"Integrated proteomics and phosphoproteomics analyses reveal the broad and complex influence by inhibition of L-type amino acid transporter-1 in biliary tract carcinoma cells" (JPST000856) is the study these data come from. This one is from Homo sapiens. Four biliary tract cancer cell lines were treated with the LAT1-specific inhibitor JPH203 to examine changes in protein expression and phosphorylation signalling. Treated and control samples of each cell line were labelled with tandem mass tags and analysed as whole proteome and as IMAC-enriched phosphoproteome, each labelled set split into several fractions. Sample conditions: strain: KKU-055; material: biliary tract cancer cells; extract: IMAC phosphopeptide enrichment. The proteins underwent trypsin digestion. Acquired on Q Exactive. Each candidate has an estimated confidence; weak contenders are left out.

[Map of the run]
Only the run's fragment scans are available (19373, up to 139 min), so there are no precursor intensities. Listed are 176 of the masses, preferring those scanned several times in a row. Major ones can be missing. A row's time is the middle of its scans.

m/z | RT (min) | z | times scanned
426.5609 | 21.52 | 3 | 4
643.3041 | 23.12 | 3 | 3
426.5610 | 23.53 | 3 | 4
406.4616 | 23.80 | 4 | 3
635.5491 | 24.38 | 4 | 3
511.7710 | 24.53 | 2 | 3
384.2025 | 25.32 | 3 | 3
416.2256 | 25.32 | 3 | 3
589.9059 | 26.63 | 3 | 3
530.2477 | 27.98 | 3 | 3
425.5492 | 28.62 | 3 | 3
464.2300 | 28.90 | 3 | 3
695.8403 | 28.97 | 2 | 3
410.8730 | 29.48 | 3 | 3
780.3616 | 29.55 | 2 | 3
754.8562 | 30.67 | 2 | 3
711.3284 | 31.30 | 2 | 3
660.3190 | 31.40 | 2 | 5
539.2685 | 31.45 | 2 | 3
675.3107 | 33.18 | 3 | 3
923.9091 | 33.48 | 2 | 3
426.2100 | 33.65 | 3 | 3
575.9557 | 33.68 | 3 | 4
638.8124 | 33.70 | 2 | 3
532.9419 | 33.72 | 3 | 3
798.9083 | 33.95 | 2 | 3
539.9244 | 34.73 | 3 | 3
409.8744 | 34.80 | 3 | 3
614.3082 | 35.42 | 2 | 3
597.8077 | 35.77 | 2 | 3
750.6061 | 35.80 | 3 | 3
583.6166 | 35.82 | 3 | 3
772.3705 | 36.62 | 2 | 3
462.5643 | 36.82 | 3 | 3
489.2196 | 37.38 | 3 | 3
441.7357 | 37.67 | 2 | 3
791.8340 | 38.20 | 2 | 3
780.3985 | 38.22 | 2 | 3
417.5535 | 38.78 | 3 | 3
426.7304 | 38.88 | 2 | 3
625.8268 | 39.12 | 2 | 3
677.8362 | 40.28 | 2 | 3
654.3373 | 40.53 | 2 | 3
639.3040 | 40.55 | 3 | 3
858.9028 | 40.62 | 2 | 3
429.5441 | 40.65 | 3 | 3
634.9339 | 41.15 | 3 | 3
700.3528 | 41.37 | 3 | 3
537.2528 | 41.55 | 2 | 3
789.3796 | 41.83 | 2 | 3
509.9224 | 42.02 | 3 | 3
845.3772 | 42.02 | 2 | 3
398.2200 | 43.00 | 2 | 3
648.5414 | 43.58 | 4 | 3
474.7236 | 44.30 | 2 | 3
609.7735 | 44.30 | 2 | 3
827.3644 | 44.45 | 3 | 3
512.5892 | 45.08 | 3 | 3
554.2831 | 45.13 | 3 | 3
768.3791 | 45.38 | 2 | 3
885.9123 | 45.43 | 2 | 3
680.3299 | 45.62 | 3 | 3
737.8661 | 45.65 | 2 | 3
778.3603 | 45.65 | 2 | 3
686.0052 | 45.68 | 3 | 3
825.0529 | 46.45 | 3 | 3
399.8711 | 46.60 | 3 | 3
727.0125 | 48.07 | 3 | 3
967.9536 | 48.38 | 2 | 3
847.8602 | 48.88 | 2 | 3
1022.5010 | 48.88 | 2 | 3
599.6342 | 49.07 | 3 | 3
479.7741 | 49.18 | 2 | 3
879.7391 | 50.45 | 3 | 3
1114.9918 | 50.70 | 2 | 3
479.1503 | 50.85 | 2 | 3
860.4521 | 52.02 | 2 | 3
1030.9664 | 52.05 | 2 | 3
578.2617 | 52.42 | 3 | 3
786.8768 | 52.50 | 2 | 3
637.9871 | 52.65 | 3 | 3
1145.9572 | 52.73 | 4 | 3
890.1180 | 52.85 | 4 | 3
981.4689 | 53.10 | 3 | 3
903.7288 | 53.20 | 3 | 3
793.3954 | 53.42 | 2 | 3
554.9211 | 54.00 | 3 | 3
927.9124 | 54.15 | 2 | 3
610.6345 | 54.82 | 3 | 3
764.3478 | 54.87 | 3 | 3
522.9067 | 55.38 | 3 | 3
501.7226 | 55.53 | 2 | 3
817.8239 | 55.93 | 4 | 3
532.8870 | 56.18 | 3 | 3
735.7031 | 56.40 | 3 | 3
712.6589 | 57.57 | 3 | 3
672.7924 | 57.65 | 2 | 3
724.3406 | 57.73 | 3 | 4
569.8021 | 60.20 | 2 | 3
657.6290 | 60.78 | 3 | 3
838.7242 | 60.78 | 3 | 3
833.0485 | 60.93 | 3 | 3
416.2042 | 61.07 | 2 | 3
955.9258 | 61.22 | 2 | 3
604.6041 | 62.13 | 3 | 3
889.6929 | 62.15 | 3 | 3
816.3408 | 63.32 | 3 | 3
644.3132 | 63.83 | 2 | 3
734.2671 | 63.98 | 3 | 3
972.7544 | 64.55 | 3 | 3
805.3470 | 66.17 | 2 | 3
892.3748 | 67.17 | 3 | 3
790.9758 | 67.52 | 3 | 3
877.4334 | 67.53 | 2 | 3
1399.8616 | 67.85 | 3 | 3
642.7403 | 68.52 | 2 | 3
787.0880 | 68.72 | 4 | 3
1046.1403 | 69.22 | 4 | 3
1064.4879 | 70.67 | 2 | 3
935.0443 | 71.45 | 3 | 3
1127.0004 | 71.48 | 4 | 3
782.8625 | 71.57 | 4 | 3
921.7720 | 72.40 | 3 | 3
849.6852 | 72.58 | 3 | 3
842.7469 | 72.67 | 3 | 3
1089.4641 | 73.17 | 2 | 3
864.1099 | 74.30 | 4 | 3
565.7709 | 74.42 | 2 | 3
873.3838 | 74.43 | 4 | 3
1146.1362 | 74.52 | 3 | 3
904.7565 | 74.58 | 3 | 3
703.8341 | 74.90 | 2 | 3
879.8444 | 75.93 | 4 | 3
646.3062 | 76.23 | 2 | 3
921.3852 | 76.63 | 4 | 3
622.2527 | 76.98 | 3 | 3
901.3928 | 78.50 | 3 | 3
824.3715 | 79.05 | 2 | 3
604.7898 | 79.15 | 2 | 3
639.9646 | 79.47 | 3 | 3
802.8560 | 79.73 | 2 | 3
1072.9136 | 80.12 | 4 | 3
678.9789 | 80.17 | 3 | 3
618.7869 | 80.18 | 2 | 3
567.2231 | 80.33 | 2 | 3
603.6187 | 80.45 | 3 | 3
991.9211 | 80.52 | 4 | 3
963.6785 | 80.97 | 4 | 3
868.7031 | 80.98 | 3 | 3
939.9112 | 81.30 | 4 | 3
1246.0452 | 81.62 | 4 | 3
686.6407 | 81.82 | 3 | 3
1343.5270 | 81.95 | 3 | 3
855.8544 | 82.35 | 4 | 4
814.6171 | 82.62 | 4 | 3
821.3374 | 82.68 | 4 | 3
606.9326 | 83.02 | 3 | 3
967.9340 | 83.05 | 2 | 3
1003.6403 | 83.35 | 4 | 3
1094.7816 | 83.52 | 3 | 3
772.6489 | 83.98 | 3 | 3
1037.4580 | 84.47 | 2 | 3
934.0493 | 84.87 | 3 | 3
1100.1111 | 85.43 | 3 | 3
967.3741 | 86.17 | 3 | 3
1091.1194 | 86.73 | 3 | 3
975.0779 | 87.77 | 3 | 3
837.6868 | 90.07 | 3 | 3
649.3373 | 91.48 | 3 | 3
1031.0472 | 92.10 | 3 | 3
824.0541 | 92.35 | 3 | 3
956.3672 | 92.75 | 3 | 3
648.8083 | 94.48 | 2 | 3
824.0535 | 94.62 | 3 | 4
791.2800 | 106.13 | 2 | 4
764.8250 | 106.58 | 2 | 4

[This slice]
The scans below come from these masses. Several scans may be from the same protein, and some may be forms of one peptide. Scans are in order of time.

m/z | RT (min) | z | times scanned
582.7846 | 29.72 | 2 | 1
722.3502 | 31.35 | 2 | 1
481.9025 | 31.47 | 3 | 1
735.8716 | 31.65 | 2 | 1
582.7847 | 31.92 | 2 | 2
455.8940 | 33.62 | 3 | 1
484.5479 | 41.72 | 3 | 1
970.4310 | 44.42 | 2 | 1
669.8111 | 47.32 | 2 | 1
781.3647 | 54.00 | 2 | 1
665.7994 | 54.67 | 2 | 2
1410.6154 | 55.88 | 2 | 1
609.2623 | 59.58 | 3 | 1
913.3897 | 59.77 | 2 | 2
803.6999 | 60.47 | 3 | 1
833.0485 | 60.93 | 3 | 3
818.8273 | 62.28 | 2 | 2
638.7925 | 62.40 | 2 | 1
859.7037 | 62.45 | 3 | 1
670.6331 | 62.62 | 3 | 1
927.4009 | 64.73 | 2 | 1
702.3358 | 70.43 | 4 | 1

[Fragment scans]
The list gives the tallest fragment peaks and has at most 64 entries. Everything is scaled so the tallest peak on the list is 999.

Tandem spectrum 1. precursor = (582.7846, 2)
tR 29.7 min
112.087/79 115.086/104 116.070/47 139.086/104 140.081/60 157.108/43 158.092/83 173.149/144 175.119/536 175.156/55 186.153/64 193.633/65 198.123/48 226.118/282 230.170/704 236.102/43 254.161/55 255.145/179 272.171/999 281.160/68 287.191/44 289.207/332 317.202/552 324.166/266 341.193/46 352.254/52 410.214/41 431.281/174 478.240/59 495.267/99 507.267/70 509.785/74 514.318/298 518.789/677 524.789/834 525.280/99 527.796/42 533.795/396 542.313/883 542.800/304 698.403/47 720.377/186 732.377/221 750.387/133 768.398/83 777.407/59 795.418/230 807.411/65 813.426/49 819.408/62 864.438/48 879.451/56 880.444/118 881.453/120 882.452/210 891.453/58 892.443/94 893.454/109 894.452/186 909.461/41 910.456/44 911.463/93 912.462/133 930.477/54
Shortlist:
1. [TMT6plex]-SPNPST[Phospho]PR (80%)
2. [TMT6plex]-SPNPS[Phospho]TPR (5%)
These differ only in where the modification sits.
Protein: Ribosomal L1 domain-containing protein 1 (RSL1D1, O76021)
Explained peaks, taking the likeliest candidate: {"112.087": "immonium R-NH3", "157.108": "y1-H2O", "158.092": "y1-NH3", "175.119": "y1", "230.170": "cleaved tag", "254.161": "y2-H2O", "255.145": "y2-NH3", "272.171": "y2", "289.207": "a1", "317.202": "b1", "533.795": "precursor-H3PO4^2", "750.387": "y7-H3PO4", "795.418": "b6-H3PO4"}

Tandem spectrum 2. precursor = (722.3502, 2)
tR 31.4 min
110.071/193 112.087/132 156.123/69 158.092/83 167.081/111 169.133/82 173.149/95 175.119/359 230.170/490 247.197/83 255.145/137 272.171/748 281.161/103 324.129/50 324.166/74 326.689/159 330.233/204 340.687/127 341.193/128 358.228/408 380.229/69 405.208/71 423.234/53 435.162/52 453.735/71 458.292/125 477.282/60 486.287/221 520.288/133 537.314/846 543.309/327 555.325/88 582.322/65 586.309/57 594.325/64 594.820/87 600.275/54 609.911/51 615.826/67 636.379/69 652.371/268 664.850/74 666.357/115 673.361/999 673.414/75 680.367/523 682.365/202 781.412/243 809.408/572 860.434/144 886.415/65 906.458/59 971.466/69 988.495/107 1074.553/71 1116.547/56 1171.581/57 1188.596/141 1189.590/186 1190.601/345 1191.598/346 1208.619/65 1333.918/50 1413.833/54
Shortlist:
1. [TMT6plex]-QQGHEPVS[Phospho]PR (99%)
Protein: WW domain-containing adapter protein with coiled-coil (WAC, Q9BTA9)
Explained peaks: {"110.071": "immonium H", "112.087": "immonium R-NH3", "158.092": "y1-NH3", "175.119": "y1", "230.170": "cleaved tag", "255.145": "y2-NH3", "272.171": "y2", "324.129": "internal GHE", "330.233": "a1", "341.193": "y3-H3PO4", "358.228": "b1", "405.208": "b5^2", "453.735": "b6^2", "458.292": "a2", "486.287": "b2", "537.314": "y5-H3PO4", "543.309": "b3", "586.309": "b9-H3PO4^2", "652.371": "a4", "666.357": "y6-H3PO4", "673.361": "precursor-H3PO4^2", "680.367": "b4", "781.412": "a5", "809.408": "b5", "860.434": "y8-H3PO4", "906.458": "b6", "988.495": "b7-NH3", "1074.553": "b8-H3PO4"}

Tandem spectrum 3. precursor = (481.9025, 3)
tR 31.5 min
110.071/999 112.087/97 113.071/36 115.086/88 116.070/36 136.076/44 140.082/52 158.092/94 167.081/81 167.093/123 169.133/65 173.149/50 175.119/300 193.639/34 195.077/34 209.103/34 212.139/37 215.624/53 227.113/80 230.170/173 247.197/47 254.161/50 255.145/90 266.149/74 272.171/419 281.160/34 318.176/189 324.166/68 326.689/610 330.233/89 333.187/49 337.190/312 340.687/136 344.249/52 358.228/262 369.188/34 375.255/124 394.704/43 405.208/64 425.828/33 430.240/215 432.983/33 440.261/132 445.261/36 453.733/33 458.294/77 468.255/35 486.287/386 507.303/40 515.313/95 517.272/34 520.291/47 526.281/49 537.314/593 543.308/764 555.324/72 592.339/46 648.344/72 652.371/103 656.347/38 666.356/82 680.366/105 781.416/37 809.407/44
The same neutral mass as scan 2, in a different charge state and at about the same time. Recurring here: scan 2's b2, b3, b4, b5, b5^2, b6^2, y1 and y2.
Shortlist:
1. [TMT6plex]-QQGHEPVS[Phospho]PR (99%)
Protein: WW domain-containing adapter protein with coiled-coil (WAC, Q9BTA9)
Explained peaks: {"110.071": "immonium H", "112.087": "immonium R-NH3", "158.092": "y1-NH3", "175.119": "y1", "230.170": "cleaved tag", "254.161": "y2-H2O", "255.145": "y2-NH3", "272.171": "y2", "330.233": "a1", "340.687": "b4^2", "358.228": "b1", "405.208": "b5^2", "440.261": "y4-H3PO4", "453.733": "b6^2", "458.294": "a2", "486.287": "b2", "515.313": "a3", "526.281": "b3-NH3", "537.314": "y5-H3PO4", "543.308": "b3", "652.371": "a4", "666.356": "y6-H3PO4", "680.366": "b4", "781.416": "a5", "809.407": "b5"}

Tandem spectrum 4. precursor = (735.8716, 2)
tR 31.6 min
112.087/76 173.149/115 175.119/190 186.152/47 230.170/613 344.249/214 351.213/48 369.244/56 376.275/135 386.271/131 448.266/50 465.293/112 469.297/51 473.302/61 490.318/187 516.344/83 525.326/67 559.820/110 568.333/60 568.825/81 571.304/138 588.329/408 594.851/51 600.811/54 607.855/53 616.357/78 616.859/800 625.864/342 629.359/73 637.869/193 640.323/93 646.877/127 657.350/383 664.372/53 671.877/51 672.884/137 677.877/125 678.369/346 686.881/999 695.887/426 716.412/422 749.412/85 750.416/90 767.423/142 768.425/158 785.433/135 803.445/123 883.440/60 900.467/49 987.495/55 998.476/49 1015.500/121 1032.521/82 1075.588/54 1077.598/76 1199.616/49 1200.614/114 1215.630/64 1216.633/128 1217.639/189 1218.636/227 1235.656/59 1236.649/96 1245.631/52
Shortlist:
1. [TMT6plex]-RSDS[Phospho]PENK[TMT6plex] (99%)
Protein: WW domain-containing adapter protein with coiled-coil (WAC, Q9BTA9)
Explained peaks: {"112.087": "immonium R-NH3", "230.170": "cleaved tag", "376.275": "y1", "386.271": "b1", "473.302": "b2", "490.318": "y2", "571.304": "b3-NH3", "588.329": "b3", "657.350": "b4-H3PO4", "686.881": "precursor-H3PO4^2", "716.412": "y4", "785.433": "y5-H3PO4", "883.440": "b6-H3PO4", "900.467": "y6-H3PO4", "987.495": "y7-H3PO4"}

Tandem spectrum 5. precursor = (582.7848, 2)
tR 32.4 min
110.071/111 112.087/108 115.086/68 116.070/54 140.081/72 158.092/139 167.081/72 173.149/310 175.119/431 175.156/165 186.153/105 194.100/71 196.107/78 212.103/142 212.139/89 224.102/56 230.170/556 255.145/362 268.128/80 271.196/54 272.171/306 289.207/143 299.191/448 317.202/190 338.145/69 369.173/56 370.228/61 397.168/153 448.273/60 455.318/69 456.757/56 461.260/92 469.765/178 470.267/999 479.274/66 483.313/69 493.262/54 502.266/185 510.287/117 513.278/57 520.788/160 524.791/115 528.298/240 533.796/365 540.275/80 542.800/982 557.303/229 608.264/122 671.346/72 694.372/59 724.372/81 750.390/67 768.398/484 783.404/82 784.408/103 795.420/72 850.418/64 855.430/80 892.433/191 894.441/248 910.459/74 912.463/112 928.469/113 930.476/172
Shortlist:
1. [TMT6plex]-S[Phospho]PNPSTPR (99%)
Protein: Ribosomal L1 domain-containing protein 1 (RSL1D1, O76021)
Explained peaks: {"112.087": "immonium R-NH3", "158.092": "y1-NH3", "175.119": "y1", "230.170": "cleaved tag", "255.145": "y2-NH3", "272.171": "y2", "369.173": "a1", "397.168": "b1", "510.287": "b3-H3PO4", "533.796": "precursor-H3PO4^2", "540.275": "y5-NH3", "557.303": "y5", "608.264": "b3", "671.346": "y6", "694.372": "b5-H3PO4", "750.390": "y7-H2O", "768.398": "y7", "795.420": "b6-H3PO4"}

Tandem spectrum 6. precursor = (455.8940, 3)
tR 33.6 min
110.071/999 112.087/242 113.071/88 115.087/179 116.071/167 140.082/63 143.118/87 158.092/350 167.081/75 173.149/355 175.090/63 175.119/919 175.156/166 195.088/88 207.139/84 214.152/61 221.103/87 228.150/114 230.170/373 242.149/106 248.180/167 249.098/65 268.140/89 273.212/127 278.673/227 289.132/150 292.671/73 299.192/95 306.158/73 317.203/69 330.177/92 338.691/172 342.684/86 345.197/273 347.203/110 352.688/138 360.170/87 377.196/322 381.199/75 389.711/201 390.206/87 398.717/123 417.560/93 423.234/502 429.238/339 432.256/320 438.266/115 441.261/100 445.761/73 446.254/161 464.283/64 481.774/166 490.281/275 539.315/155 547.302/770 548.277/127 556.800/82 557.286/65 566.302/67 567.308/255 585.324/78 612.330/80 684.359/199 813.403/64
Shortlist:
1. [TMT6plex]-S[Phospho]REHGIAMR (99%)
Protein: COX assembly mitochondrial protein 2 homolog (CMC2, Q9NRP2)
Explained peaks: {"110.071": "immonium H", "112.087": "immonium R-NH3", "158.092": "y1-NH3", "175.119": "y1", "195.088": "internal HG", "228.150": "b2-H3PO4^2", "230.170": "cleaved tag", "242.149": "internal GIA", "289.132": "y2-NH3", "292.671": "b3-H3PO4^2", "306.158": "y2", "342.684": "y6^2", "360.170": "y3-NH3", "377.196": "y3", "389.711": "b5-H3PO4^2", "423.234": "precursor-H3PO4^3", "446.254": "b6-H3PO4^2", "481.774": "b7-H3PO4^2", "490.281": "y4", "547.302": "y5", "684.359": "y6", "813.403": "y7"}

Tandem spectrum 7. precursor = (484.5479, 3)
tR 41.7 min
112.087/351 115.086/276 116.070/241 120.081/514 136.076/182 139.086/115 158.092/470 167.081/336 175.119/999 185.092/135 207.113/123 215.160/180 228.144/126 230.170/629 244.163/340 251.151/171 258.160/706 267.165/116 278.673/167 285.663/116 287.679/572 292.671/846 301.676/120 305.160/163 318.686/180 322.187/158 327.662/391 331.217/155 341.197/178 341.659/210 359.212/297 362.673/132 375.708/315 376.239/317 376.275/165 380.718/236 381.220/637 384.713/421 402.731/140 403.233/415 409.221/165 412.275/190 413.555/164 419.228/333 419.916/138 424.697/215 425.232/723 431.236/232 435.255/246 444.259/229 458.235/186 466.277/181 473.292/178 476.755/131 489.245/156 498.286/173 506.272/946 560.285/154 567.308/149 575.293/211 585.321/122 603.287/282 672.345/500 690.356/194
Shortlist:
1. [TMT6plex]-ERS[Phospho]PS[Phospho]PSFR (99%)
Protein: Choline-phosphate cytidylyltransferase A (PCYT1A, P49585)
Explained peaks: {"112.087": "immonium R-NH3", "120.081": "immonium F", "158.092": "y1-NH3", "175.119": "y1", "230.170": "cleaved tag", "258.160": "b2^2", "292.671": "b3-H3PO4^2", "305.160": "y2-NH3", "322.187": "y2", "331.217": "a1", "341.197": "b4-H3PO4^2", "341.659": "b3^2", "359.212": "b1", "409.221": "y3", "424.697": "b5-H3PO4^2", "489.245": "y4-NH3", "498.286": "b2-NH3", "506.272": "y4", "575.293": "y5-H3PO4", "672.345": "y6-H3PO4"}

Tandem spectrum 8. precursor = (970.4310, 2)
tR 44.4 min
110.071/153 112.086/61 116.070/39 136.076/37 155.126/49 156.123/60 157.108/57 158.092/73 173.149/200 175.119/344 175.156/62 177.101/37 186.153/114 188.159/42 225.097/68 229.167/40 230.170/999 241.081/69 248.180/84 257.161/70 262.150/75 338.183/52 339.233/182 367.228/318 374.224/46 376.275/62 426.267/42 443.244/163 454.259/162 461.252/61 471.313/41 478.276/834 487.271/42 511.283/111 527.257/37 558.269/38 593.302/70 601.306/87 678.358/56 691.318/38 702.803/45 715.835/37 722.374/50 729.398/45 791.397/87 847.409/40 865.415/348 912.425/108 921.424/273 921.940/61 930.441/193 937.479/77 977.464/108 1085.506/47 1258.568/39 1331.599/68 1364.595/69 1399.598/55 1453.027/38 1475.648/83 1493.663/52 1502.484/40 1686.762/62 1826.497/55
Shortlist:
1. [TMT6plex]-HSGPNS[Phospho]ADSANDGFVR (98%)
Protein: Heterogeneous nuclear ribonucleoprotein F (HNRNPF, P52597)
Explained peaks: {"110.071": "immonium H", "112.086": "immonium R-NH3", "157.108": "y1-H2O", "158.092": "y1-NH3", "175.119": "y1", "230.170": "cleaved tag", "257.161": "y2-NH3", "339.233": "a1", "367.228": "b1", "426.267": "a2", "454.259": "b2", "461.252": "y4-NH3", "478.276": "y4", "511.283": "b3", "593.302": "y5", "722.374": "b5", "791.397": "b6-H3PO4", "847.409": "y8-H2O", "865.415": "y8", "977.464": "b8-H3PO4", "1331.599": "y13-H3PO4", "1364.595": "b12-H3PO4", "1475.648": "y15-H3PO4"}

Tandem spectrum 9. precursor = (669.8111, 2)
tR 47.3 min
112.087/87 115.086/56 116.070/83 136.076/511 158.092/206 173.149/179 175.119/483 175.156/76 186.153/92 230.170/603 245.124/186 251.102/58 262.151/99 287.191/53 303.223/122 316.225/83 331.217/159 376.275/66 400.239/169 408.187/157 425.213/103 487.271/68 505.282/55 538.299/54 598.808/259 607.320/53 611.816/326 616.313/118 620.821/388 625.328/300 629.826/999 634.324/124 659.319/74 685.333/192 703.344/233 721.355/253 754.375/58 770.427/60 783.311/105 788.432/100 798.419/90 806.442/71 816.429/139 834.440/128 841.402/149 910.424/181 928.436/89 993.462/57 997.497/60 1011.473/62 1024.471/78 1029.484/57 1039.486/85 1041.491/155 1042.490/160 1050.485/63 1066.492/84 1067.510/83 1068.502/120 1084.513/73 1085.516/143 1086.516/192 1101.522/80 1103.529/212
Shortlist:
1. [TMT6plex]-TS[Phospho]SESIYSR (90%)
Protein: Actin-binding LIM protein 1 (ABLIM1, O14639)
Explained peaks: {"112.087": "immonium R-NH3", "136.076": "immonium Y", "158.092": "y1-NH3", "175.119": "y1", "230.170": "cleaved tag", "245.124": "y2-NH3", "251.102": "internal YS", "262.151": "y2", "303.223": "a1", "331.217": "b1", "400.239": "b2-H3PO4", "408.187": "y3-NH3", "425.213": "y3", "487.271": "b3-H3PO4", "538.299": "y4", "607.320": "y5-H2O", "616.313": "b4-H3PO4", "620.821": "precursor-H3PO4^2", "625.328": "y5", "703.344": "b5-H3PO4", "754.375": "y6", "783.311": "b5-H2O", "816.429": "b6-H3PO4", "841.402": "y7", "910.424": "y8-H3PO4"}

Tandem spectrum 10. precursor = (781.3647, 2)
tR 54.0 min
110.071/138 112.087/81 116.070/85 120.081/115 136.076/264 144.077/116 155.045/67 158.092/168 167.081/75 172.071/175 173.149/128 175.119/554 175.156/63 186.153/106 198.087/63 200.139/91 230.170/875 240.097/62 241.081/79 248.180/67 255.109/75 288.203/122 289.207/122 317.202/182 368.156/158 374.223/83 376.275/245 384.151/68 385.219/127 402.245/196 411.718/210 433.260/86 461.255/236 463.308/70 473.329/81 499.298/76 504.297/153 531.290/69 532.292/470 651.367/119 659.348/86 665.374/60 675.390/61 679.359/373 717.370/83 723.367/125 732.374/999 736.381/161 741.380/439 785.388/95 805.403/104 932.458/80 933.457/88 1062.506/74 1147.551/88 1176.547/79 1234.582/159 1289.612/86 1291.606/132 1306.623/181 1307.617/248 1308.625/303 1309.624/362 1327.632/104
Shortlist:
1. [TMT6plex]-SGSAFGS[Phospho]QENLR (99%)
Protein: Dedicator of cytokinesis protein 7 (DOCK7, Q96N67)
Explained peaks: {"112.087": "immonium R-NH3", "120.081": "immonium F", "158.092": "y1-NH3", "175.119": "y1", "230.170": "cleaved tag", "288.203": "y2", "289.207": "a1", "317.202": "b1", "374.223": "b2", "385.219": "y3-NH3", "402.245": "y3", "433.260": "a3", "461.255": "b3", "504.297": "a4", "531.290": "y4", "532.292": "b4", "651.367": "a5", "659.348": "y5", "679.359": "b5", "732.374": "precursor-H3PO4^2", "736.381": "b6", "785.388": "y7-H3PO4", "805.403": "b7-H3PO4", "932.458": "y8-H3PO4", "933.457": "b8-H3PO4", "1062.506": "b9-H3PO4", "1147.551": "y11-H3PO4", "1176.547": "b10-H3PO4"}

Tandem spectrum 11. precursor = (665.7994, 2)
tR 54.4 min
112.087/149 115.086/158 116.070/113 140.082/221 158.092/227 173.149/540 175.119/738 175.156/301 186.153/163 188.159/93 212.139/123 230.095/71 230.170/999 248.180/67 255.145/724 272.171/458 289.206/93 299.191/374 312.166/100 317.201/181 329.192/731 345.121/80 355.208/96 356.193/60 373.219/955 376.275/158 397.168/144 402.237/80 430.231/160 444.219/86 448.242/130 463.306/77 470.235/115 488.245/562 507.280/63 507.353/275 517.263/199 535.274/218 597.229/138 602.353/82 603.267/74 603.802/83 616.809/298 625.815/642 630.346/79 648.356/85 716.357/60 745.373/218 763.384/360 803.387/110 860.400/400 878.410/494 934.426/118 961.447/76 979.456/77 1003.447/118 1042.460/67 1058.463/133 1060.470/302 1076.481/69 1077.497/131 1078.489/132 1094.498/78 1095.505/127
Shortlist:
1. [TMT6plex]-S[Phospho]MSIDDTPR (98%)
Protein: Dedicator of cytokinesis protein 7 (DOCK7, Q96N67)
Explained peaks: {"112.087": "immonium R-NH3", "158.092": "y1-NH3", "175.119": "y1", "230.170": "cleaved tag", "255.145": "y2-NH3", "272.171": "y2", "355.208": "y3-H2O", "356.193": "y3-NH3", "373.219": "y3", "397.168": "b1", "430.231": "b2-H3PO4", "470.235": "y4-H2O", "488.245": "y4", "517.263": "b3-H3PO4", "597.229": "b3-H2O", "603.267": "y5", "616.809": "precursor-H3PO4^2", "630.346": "b4-H3PO4", "716.357": "y6", "745.373": "b5-H3PO4", "803.387": "y7", "860.400": "b6-H3PO4", "934.426": "y8", "961.447": "b7-H3PO4"}

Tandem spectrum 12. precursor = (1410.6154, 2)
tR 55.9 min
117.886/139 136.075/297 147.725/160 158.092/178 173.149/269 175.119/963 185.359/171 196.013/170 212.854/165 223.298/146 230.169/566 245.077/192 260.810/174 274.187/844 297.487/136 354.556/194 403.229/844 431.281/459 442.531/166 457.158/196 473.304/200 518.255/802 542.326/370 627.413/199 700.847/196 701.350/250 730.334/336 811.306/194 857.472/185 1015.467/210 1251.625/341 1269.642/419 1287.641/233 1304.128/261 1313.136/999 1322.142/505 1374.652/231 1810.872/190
Shortlist:
1. [TMT6plex]-SRSLSNS[Phospho]NPDISGT[Phospho]PTSPDDEVR (15%)
2. [TMT6plex]-SRSLSNSNPDIS[Phospho]GT[Phospho]PTSPDDEVR (10%)
3. [TMT6plex]-SRS[Phospho]LSNSNPDISGT[Phospho]PTSPDDEVR (10%)
4. [TMT6plex]-SRSLS[Phospho]NSNPDISGT[Phospho]PTSPDDEVR (10%)
5. another sequence or form (55%)
These differ only in where the modification sits.
Protein: Dedicator of cytokinesis protein 7 (DOCK7, Q96N67), if the peptide is right
Explained peaks, taking the likeliest candidate: {"158.092": "y1-NH3", "175.119": "y1", "230.169": "cleaved tag", "245.077": "internal DE", "274.187": "y2", "403.229": "y3", "457.158": "internal PDDE", "473.304": "b2", "518.255": "y4", "542.326": "b3-H2O", "730.334": "y6", "857.472": "b6-NH3", "1015.467": "y9", "1269.642": "b10-H3PO4"}

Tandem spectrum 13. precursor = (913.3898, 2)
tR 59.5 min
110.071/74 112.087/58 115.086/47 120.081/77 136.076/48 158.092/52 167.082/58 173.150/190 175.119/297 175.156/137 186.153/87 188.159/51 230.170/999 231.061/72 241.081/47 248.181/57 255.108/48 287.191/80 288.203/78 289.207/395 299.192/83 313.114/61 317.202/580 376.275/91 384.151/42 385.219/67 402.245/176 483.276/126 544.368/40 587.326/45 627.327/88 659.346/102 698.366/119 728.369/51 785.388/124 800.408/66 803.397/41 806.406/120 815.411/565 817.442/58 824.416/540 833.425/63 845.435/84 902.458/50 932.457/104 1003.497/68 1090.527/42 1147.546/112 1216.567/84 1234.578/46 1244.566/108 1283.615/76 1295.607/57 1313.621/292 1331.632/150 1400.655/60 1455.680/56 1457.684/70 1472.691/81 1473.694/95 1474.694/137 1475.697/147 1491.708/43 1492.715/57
Against scan 10, this peptide measures about 264.05 Da heavier. Recurring here: scan 10's y1, y2, y3 and y5.
Shortlist:
1. [TMT6plex]-S[Phospho]PSGSAFGS[Phospho]QENLR (95%)
Protein: Dedicator of cytokinesis protein 7 (DOCK7, Q96N67)
Explained peaks: {"112.087": "immonium R-NH3", "120.081": "immonium F", "158.092": "y1-NH3", "175.119": "y1", "230.170": "cleaved tag", "288.203": "y2", "385.219": "y3-NH3", "402.245": "y3", "483.276": "b3-H3PO4", "627.327": "b5-H3PO4", "659.346": "y5", "698.366": "b6-H3PO4", "728.369": "y6-H3PO4", "785.388": "y7-H3PO4", "845.435": "b7-H3PO4", "902.458": "b8-H3PO4", "932.457": "y8-H3PO4", "1003.497": "y9-H3PO4", "1090.527": "y10-H3PO4", "1147.546": "y11-H3PO4", "1234.578": "y12-H3PO4", "1331.632": "y13-H3PO4"}

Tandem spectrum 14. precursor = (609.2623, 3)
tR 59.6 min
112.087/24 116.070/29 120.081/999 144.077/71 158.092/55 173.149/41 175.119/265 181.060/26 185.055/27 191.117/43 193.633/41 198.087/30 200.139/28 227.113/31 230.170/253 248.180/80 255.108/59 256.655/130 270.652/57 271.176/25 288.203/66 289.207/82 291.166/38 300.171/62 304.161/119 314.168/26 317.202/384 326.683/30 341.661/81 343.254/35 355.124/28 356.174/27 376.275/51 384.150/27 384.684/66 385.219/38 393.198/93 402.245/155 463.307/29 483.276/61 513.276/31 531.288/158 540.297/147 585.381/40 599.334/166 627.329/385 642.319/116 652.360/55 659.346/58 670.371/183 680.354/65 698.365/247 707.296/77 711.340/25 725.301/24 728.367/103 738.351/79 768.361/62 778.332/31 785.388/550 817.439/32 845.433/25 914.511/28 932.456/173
Same neutral mass as scan 13, in a different charge state and at about the same time. A modification may sit on another residue here, which would move the fragments between the two sites. Shared peaks include scan 13's y1, y2, y3 and y5.
Shortlist:
1. [TMT6plex]-SPS[Phospho]GSAFGS[Phospho]QENLR (95%)
Protein: Dedicator of cytokinesis protein 7 (DOCK7, Q96N67)
Explained peaks: {"112.087": "immonium R-NH3", "120.081": "immonium F", "158.092": "y1-NH3", "175.119": "y1", "230.170": "cleaved tag", "271.176": "y2-NH3", "288.203": "y2", "289.207": "a1", "317.202": "b1", "385.219": "y3-NH3", "393.198": "y7-H3PO4^2", "402.245": "y3", "483.276": "b3-H3PO4", "513.276": "y4-H2O", "531.288": "y4", "540.297": "b4-H3PO4", "627.329": "b5-H3PO4", "642.319": "y5-NH3", "659.346": "y5", "698.365": "b6-H3PO4", "707.296": "b5-H2O", "725.301": "b5", "728.367": "y6-H3PO4", "778.332": "b6-H2O", "785.388": "y7-H3PO4", "845.433": "b7-H3PO4", "932.456": "y8-H3PO4"}

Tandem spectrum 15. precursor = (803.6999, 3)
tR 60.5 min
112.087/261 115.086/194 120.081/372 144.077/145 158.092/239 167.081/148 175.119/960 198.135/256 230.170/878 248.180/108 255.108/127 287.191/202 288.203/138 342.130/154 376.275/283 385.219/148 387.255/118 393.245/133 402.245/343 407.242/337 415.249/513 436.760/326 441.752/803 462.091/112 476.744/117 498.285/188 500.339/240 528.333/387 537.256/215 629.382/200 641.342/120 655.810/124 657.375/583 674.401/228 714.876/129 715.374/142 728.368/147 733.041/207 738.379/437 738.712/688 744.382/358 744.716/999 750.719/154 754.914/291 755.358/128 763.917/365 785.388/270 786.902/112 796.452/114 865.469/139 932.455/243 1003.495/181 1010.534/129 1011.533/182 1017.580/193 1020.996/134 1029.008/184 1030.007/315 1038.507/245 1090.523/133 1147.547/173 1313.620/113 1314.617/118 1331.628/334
Against scan 14, the neutral mass is about 583.31 Da heavier. Recurring here: that scan's y1, y2 and y3.
Shortlist:
1. [TMT6plex]-GQLERS[Phospho]PSGSAFGS[Phospho]QENLR (99%)
Protein: a variant or close relative of Dedicator of cytokinesis protein 7 (DOCK7, Q96N67)
Explained peaks: {"112.087": "immonium R-NH3", "120.081": "immonium F", "158.092": "y1-NH3", "175.119": "y1", "230.170": "cleaved tag", "287.191": "b1", "288.203": "y2", "385.219": "y3-NH3", "387.255": "a2", "402.245": "y3", "407.242": "b5^2", "415.249": "b2", "441.752": "b6-H3PO4^2", "500.339": "a3", "528.333": "b3", "629.382": "a4", "641.342": "y5-H2O", "657.375": "b4", "714.876": "b12-H3PO4^2", "715.374": "b12-H3PO4^2 isotope", "728.368": "y6-H3PO4", "785.388": "y7-H3PO4", "796.452": "b5-NH3", "932.455": "y8-H3PO4", "1003.495": "y9-H3PO4", "1090.523": "y10-H3PO4", "1331.628": "y13-H3PO4"}

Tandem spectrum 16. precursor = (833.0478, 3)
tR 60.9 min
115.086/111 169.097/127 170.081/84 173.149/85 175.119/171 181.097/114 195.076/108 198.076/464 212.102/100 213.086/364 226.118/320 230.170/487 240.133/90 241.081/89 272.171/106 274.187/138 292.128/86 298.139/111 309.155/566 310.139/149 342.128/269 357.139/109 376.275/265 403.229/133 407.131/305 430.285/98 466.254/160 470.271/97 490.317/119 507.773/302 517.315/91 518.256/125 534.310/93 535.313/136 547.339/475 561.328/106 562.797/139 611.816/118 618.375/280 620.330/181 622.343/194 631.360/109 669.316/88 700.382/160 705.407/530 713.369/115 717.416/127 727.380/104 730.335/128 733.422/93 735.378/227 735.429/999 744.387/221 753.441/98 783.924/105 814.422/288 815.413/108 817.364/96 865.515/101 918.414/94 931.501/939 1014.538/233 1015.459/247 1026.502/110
Shortlist:
1. [TMT6plex]-SLSNS[Phospho]NPDISGTPTSPDDEVR (75%)
2. [TMT6plex]-SLSNSNPDISGT[Phospho]PTSPDDEVR (15%)
3. [TMT6plex]-SLSNSNPDIS[Phospho]GTPTSPDDEVR (5%)
These differ only in where the modification sits.
Protein: Dedicator of cytokinesis protein 7 (DOCK7, Q96N67)
Explained peaks, taking the likeliest candidate: {"175.119": "y1", "230.170": "cleaved tag", "274.187": "y2", "403.229": "y3", "430.285": "b2", "517.315": "b3", "518.256": "y4", "631.360": "b4", "700.382": "b5-H3PO4", "730.335": "y6", "814.422": "b6-H3PO4", "817.364": "y7", "918.414": "y8", "1015.459": "y9", "1026.502": "b8-H3PO4"}

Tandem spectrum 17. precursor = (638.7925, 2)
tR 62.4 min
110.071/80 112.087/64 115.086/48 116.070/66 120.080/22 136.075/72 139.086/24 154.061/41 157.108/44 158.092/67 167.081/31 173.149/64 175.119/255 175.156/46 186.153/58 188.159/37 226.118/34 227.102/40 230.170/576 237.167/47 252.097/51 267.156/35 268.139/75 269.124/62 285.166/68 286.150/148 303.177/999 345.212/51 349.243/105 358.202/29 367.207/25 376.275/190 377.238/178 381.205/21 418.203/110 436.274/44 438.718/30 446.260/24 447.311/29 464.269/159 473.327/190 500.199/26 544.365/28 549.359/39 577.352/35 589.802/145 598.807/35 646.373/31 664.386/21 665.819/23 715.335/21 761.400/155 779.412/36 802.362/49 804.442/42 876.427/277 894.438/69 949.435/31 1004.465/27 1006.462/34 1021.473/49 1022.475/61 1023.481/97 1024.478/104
Shortlist:
1. [TMT6plex]-FSLS[Phospho]DDQR (99%)
Protein: Ankyrin repeat domain-containing protein 11 (ANKRD11, Q6UB99)
Explained peaks: {"112.087": "immonium R-NH3", "120.080": "immonium F", "157.108": "y1-H2O", "158.092": "y1-NH3", "175.119": "y1", "230.170": "cleaved tag", "285.166": "y2-H2O", "286.150": "y2-NH3", "303.177": "y2", "349.243": "a1", "377.238": "b1", "418.203": "y3", "436.274": "a2", "446.260": "b2-H2O", "464.269": "b2", "549.359": "a3", "577.352": "b3", "589.802": "precursor-H3PO4^2", "646.373": "b4-H3PO4", "715.335": "y6-H3PO4", "761.400": "b5-H3PO4", "802.362": "y7-H3PO4", "876.427": "b6-H3PO4"}

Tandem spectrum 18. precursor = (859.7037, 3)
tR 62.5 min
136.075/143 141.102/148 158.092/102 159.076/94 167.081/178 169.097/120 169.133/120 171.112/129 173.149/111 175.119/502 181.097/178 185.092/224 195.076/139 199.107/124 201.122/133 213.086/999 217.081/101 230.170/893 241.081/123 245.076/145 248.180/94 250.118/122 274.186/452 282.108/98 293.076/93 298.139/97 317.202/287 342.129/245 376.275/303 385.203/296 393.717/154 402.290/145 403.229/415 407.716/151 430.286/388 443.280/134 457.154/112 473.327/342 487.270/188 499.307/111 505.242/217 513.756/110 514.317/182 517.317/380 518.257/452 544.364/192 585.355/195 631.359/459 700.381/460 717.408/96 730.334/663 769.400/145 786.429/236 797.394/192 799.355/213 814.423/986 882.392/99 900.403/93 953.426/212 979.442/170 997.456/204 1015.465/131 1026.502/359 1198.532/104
Shortlist:
1. [TMT6plex]-SLSNS[Phospho]NPDISGTPTS[Phospho]PDDEVR (75%)
2. [TMT6plex]-SLSNS[Phospho]NPDISGT[Phospho]PTSPDDEVR (15%)
3. [TMT6plex]-SLSNS[Phospho]NPDIS[Phospho]GTPTSPDDEVR (5%)
These differ only in where the modification sits.
Protein: Dedicator of cytokinesis protein 7 (DOCK7, Q96N67)
Explained peaks, taking the likeliest candidate: {"158.092": "y1-NH3", "159.076": "internal GT", "171.112": "internal TP-CO", "175.119": "y1", "181.097": "internal TP-H2O", "185.092": "internal PD-CO", "199.107": "internal TP", "201.122": "internal LS", "213.086": "internal PD", "217.081": "internal DE-CO", "230.170": "cleaved tag", "245.076": "internal DE", "274.186": "y2", "317.202": "b1", "402.290": "a2", "403.229": "y3", "430.286": "b2", "457.154": "internal PDDE", "499.307": "b3-H2O", "517.317": "b3", "518.257": "y4", "631.359": "b4", "700.381": "b5-H3PO4", "730.334": "y6", "799.355": "y7-H3PO4", "814.423": "b6-H3PO4", "900.403": "y8-H3PO4", "997.456": "y9-H3PO4", "1026.502": "b8-H3PO4"}

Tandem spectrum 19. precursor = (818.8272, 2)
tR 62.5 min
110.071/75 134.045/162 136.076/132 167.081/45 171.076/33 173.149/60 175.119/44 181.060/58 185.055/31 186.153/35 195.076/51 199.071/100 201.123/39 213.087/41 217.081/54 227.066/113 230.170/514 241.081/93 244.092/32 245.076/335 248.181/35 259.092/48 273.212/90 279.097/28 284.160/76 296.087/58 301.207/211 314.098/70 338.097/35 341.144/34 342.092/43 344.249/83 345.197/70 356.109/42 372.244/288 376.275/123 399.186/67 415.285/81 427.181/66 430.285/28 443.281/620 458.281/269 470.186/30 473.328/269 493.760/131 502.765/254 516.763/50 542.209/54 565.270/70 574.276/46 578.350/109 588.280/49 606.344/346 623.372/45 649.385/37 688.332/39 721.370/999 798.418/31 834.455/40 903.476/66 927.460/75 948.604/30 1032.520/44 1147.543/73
Shortlist:
1. [TMT6plex]-AAAYDIS[Phospho]EDEED (99%)
Protein: Choline-phosphate cytidylyltransferase A (PCYT1A, P49585)
Explained peaks: {"134.045": "y1", "136.076": "immonium Y", "230.170": "cleaved tag", "241.081": "internal EE-H2O", "245.076": "y2-H2O", "259.092": "internal EE", "273.212": "a1", "279.097": "internal YD", "301.207": "b1", "344.249": "a2", "372.244": "b2", "415.285": "a3", "443.281": "b3", "578.350": "a4", "606.344": "b4", "721.370": "b5", "834.455": "b6", "903.476": "b7-H3PO4", "1032.520": "b8-H3PO4", "1147.543": "b9-H3PO4"}

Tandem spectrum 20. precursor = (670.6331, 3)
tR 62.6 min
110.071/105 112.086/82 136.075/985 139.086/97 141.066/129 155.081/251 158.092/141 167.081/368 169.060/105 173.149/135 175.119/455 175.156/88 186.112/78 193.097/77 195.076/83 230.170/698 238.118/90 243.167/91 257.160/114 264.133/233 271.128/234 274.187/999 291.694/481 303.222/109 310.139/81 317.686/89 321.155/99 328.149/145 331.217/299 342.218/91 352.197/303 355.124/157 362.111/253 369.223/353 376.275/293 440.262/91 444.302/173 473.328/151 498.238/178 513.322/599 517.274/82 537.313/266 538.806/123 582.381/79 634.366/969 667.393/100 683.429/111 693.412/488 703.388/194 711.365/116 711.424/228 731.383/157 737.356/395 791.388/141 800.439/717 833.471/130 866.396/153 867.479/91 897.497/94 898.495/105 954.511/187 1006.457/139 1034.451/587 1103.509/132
Shortlist:
1. [TMT6plex]-TLS[Phospho]PTPS[Phospho]AEGYQDVR (80%)
2. [TMT6plex]-TLSPT[Phospho]PS[Phospho]AEGYQDVR (15%)
These differ only in where the modification sits.
Protein: Actin-binding LIM protein 1 (ABLIM1, O14639)
Explained peaks, taking the likeliest candidate: {"112.086": "immonium R-NH3", "136.075": "immonium Y", "158.092": "y1-NH3", "175.119": "y1", "230.170": "cleaved tag", "257.160": "y2-NH3", "274.187": "y2", "303.222": "a1", "331.217": "b1", "444.302": "b2", "513.322": "b3-H3PO4", "517.274": "y4", "711.424": "b5-H3PO4", "737.356": "y6", "791.388": "b5-H2O", "866.396": "y7", "1006.457": "y9-H3PO4", "1103.509": "y10-H3PO4"}

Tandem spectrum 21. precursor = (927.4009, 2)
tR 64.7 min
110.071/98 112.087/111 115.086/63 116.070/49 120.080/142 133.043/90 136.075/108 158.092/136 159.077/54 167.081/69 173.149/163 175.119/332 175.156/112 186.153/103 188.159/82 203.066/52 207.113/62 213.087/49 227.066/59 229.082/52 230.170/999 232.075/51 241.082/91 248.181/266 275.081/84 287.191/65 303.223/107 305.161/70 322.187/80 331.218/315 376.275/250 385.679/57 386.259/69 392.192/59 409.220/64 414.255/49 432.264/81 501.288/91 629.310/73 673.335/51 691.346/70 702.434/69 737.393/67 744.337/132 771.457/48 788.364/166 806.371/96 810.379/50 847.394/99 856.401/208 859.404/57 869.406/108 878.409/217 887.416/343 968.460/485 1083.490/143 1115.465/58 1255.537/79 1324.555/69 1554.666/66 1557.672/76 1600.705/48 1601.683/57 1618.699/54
Shortlist:
1. [TMT6plex]-TTS[Phospho]GDDAC[Carbamidomethyl]NLTSFR (98%)
Protein: Dedicator of cytokinesis protein 7 (DOCK7, Q96N67)
Explained peaks: {"112.087": "immonium R-NH3", "120.080": "immonium F", "133.043": "immonium C(cam)", "158.092": "y1-NH3", "175.119": "y1", "230.170": "cleaved tag", "303.223": "a1", "305.161": "y2-NH3", "322.187": "y2", "331.218": "b1", "392.192": "y3-NH3", "409.220": "y3", "414.255": "b2-H2O", "432.264": "b2", "501.288": "b3-H3PO4", "673.335": "b5-H3PO4", "737.393": "y6", "788.364": "b6-H3PO4", "859.404": "b7-H3PO4", "878.409": "precursor-H3PO4^2", "968.460": "y8", "1083.490": "y9", "1255.537": "y11", "1324.555": "y12-H3PO4"}

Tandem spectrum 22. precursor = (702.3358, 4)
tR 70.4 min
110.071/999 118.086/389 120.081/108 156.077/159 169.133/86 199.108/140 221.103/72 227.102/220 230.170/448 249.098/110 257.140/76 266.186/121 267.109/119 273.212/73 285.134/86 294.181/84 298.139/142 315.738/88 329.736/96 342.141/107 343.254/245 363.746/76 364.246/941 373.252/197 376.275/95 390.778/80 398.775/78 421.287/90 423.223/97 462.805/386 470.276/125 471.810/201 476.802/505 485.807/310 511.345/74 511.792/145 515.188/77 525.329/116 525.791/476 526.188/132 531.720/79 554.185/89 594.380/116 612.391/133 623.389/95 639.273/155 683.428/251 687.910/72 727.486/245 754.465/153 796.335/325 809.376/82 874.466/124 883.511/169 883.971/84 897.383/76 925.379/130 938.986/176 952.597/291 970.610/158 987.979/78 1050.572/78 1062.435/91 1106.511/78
Shortlist:
1. [TMT6plex]-AK[TMT6plex]S[Phospho]PQPPVEEEDEHFDDTVV (90%)
Protein: Heterogeneous nuclear ribonucleoprotein U (HNRNPU, Q00839)
Explained peaks: {"110.071": "immonium H", "118.086": "y1", "120.081": "immonium F", "230.170": "cleaved tag", "249.098": "internal EH-H2O", "257.140": "internal HF-CO", "267.109": "internal EH", "273.212": "a1", "285.134": "internal HF", "294.181": "internal PPV", "329.736": "b2^2", "364.246": "b3-H3PO4^2", "423.223": "internal PPVE", "476.802": "b5-H3PO4^2", "515.188": "internal HFDD", "525.329": "b6-H3PO4^2", "525.791": "b5^2", "623.389": "b8-H3PO4^2", "687.910": "b9-H3PO4^2", "727.486": "b3-H3PO4", "874.466": "b12-H3PO4^2", "938.986": "b13-H3PO4^2", "952.597": "b5-H3PO4", "987.979": "b13^2", "1050.572": "b5"}

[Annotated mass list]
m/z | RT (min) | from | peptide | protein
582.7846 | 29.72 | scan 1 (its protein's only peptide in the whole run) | [TMT6plex]-SPNPST[Phospho]PR (site uncertain) | RSL1D1 (rests on one peptide)
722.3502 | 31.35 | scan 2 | [TMT6plex]-QQGHEPVS[Phospho]PR | WAC
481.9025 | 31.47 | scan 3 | [TMT6plex]-QQGHEPVS[Phospho]PR | WAC
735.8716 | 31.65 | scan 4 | [TMT6plex]-RSDS[Phospho]PENK[TMT6plex] | WAC
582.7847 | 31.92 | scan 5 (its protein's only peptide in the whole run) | [TMT6plex]-S[Phospho]PNPSTPR | RSL1D1 (rests on one peptide)
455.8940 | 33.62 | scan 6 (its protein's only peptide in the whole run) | [TMT6plex]-S[Phospho]REHGIAMR | CMC2 (rests on one peptide)
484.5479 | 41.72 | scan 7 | [TMT6plex]-ERS[Phospho]PS[Phospho]PSFR | PCYT1A
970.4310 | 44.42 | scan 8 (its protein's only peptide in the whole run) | [TMT6plex]-HSGPNS[Phospho]ADSANDGFVR | HNRNPF (rests on one peptide)
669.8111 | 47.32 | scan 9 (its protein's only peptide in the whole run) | [TMT6plex]-TS[Phospho]SESIYSR | ABLIM1 (rests on one peptide)
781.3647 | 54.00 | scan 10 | [TMT6plex]-SGSAFGS[Phospho]QENLR | DOCK7
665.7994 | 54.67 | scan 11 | [TMT6plex]-S[Phospho]MSIDDTPR | DOCK7
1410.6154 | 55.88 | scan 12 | [TMT6plex]-SRSLSNS[Phospho]NPDISGT[Phospho]PTSPDDEVR (only a guess) | DOCK7, if the peptide is right
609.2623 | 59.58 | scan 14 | [TMT6plex]-SPS[Phospho]GSAFGS[Phospho]QENLR | DOCK7
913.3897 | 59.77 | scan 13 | [TMT6plex]-S[Phospho]PSGSAFGS[Phospho]QENLR | DOCK7
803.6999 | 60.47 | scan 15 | [TMT6plex]-GQLERS[Phospho]PSGSAFGS[Phospho]QENLR | a variant or close relative of DOCK7
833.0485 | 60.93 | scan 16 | [TMT6plex]-SLSNS[Phospho]NPDISGTPTSPDDEVR (site uncertain) | DOCK7
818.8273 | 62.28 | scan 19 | [TMT6plex]-AAAYDIS[Phospho]EDEED | PCYT1A
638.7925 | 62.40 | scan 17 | [TMT6plex]-FSLS[Phospho]DDQR | ANKRD11
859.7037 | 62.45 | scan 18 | [TMT6plex]-SLSNS[Phospho]NPDISGTPTS[Phospho]PDDEVR (site uncertain) | DOCK7
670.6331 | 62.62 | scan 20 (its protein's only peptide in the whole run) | [TMT6plex]-TLS[Phospho]PTPS[Phospho]AEGYQDVR (site uncertain) | ABLIM1 (rests on one peptide)
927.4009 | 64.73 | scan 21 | [TMT6plex]-TTS[Phospho]GDDAC[Carbamidomethyl]NLTSFR | DOCK7
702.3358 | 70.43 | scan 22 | [TMT6plex]-AK[TMT6plex]S[Phospho]PQPPVEEEDEHFDDTVV | HNRNPU

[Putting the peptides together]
- Scans 2, 3 and 4: 2 peptides of WW domain-containing adapter protein with coiled-coil (WAC, Q9BTA9). These scans cover residues 61-68 and 504-513 of its 647 residues.
- Scans 7 and 19: 2 peptides of Choline-phosphate cytidylyltransferase A (PCYT1A, P49585). These scans cover residues 327-335 and 356-367 of its 367 residues.
- Scans 9 and 20: 2 peptides of Actin-binding LIM protein 1 (ABLIM1, O14639). These scans cover residues 351-359 and 429-443 of its 778 residues.
- Scans 10, 11, 13, 14, 15, 16, 18 and 21: 6 peptides of Dedicator of cytokinesis protein 7 (DOCK7, Q96N67) or of its close relatives. Scan 12 may belong here too.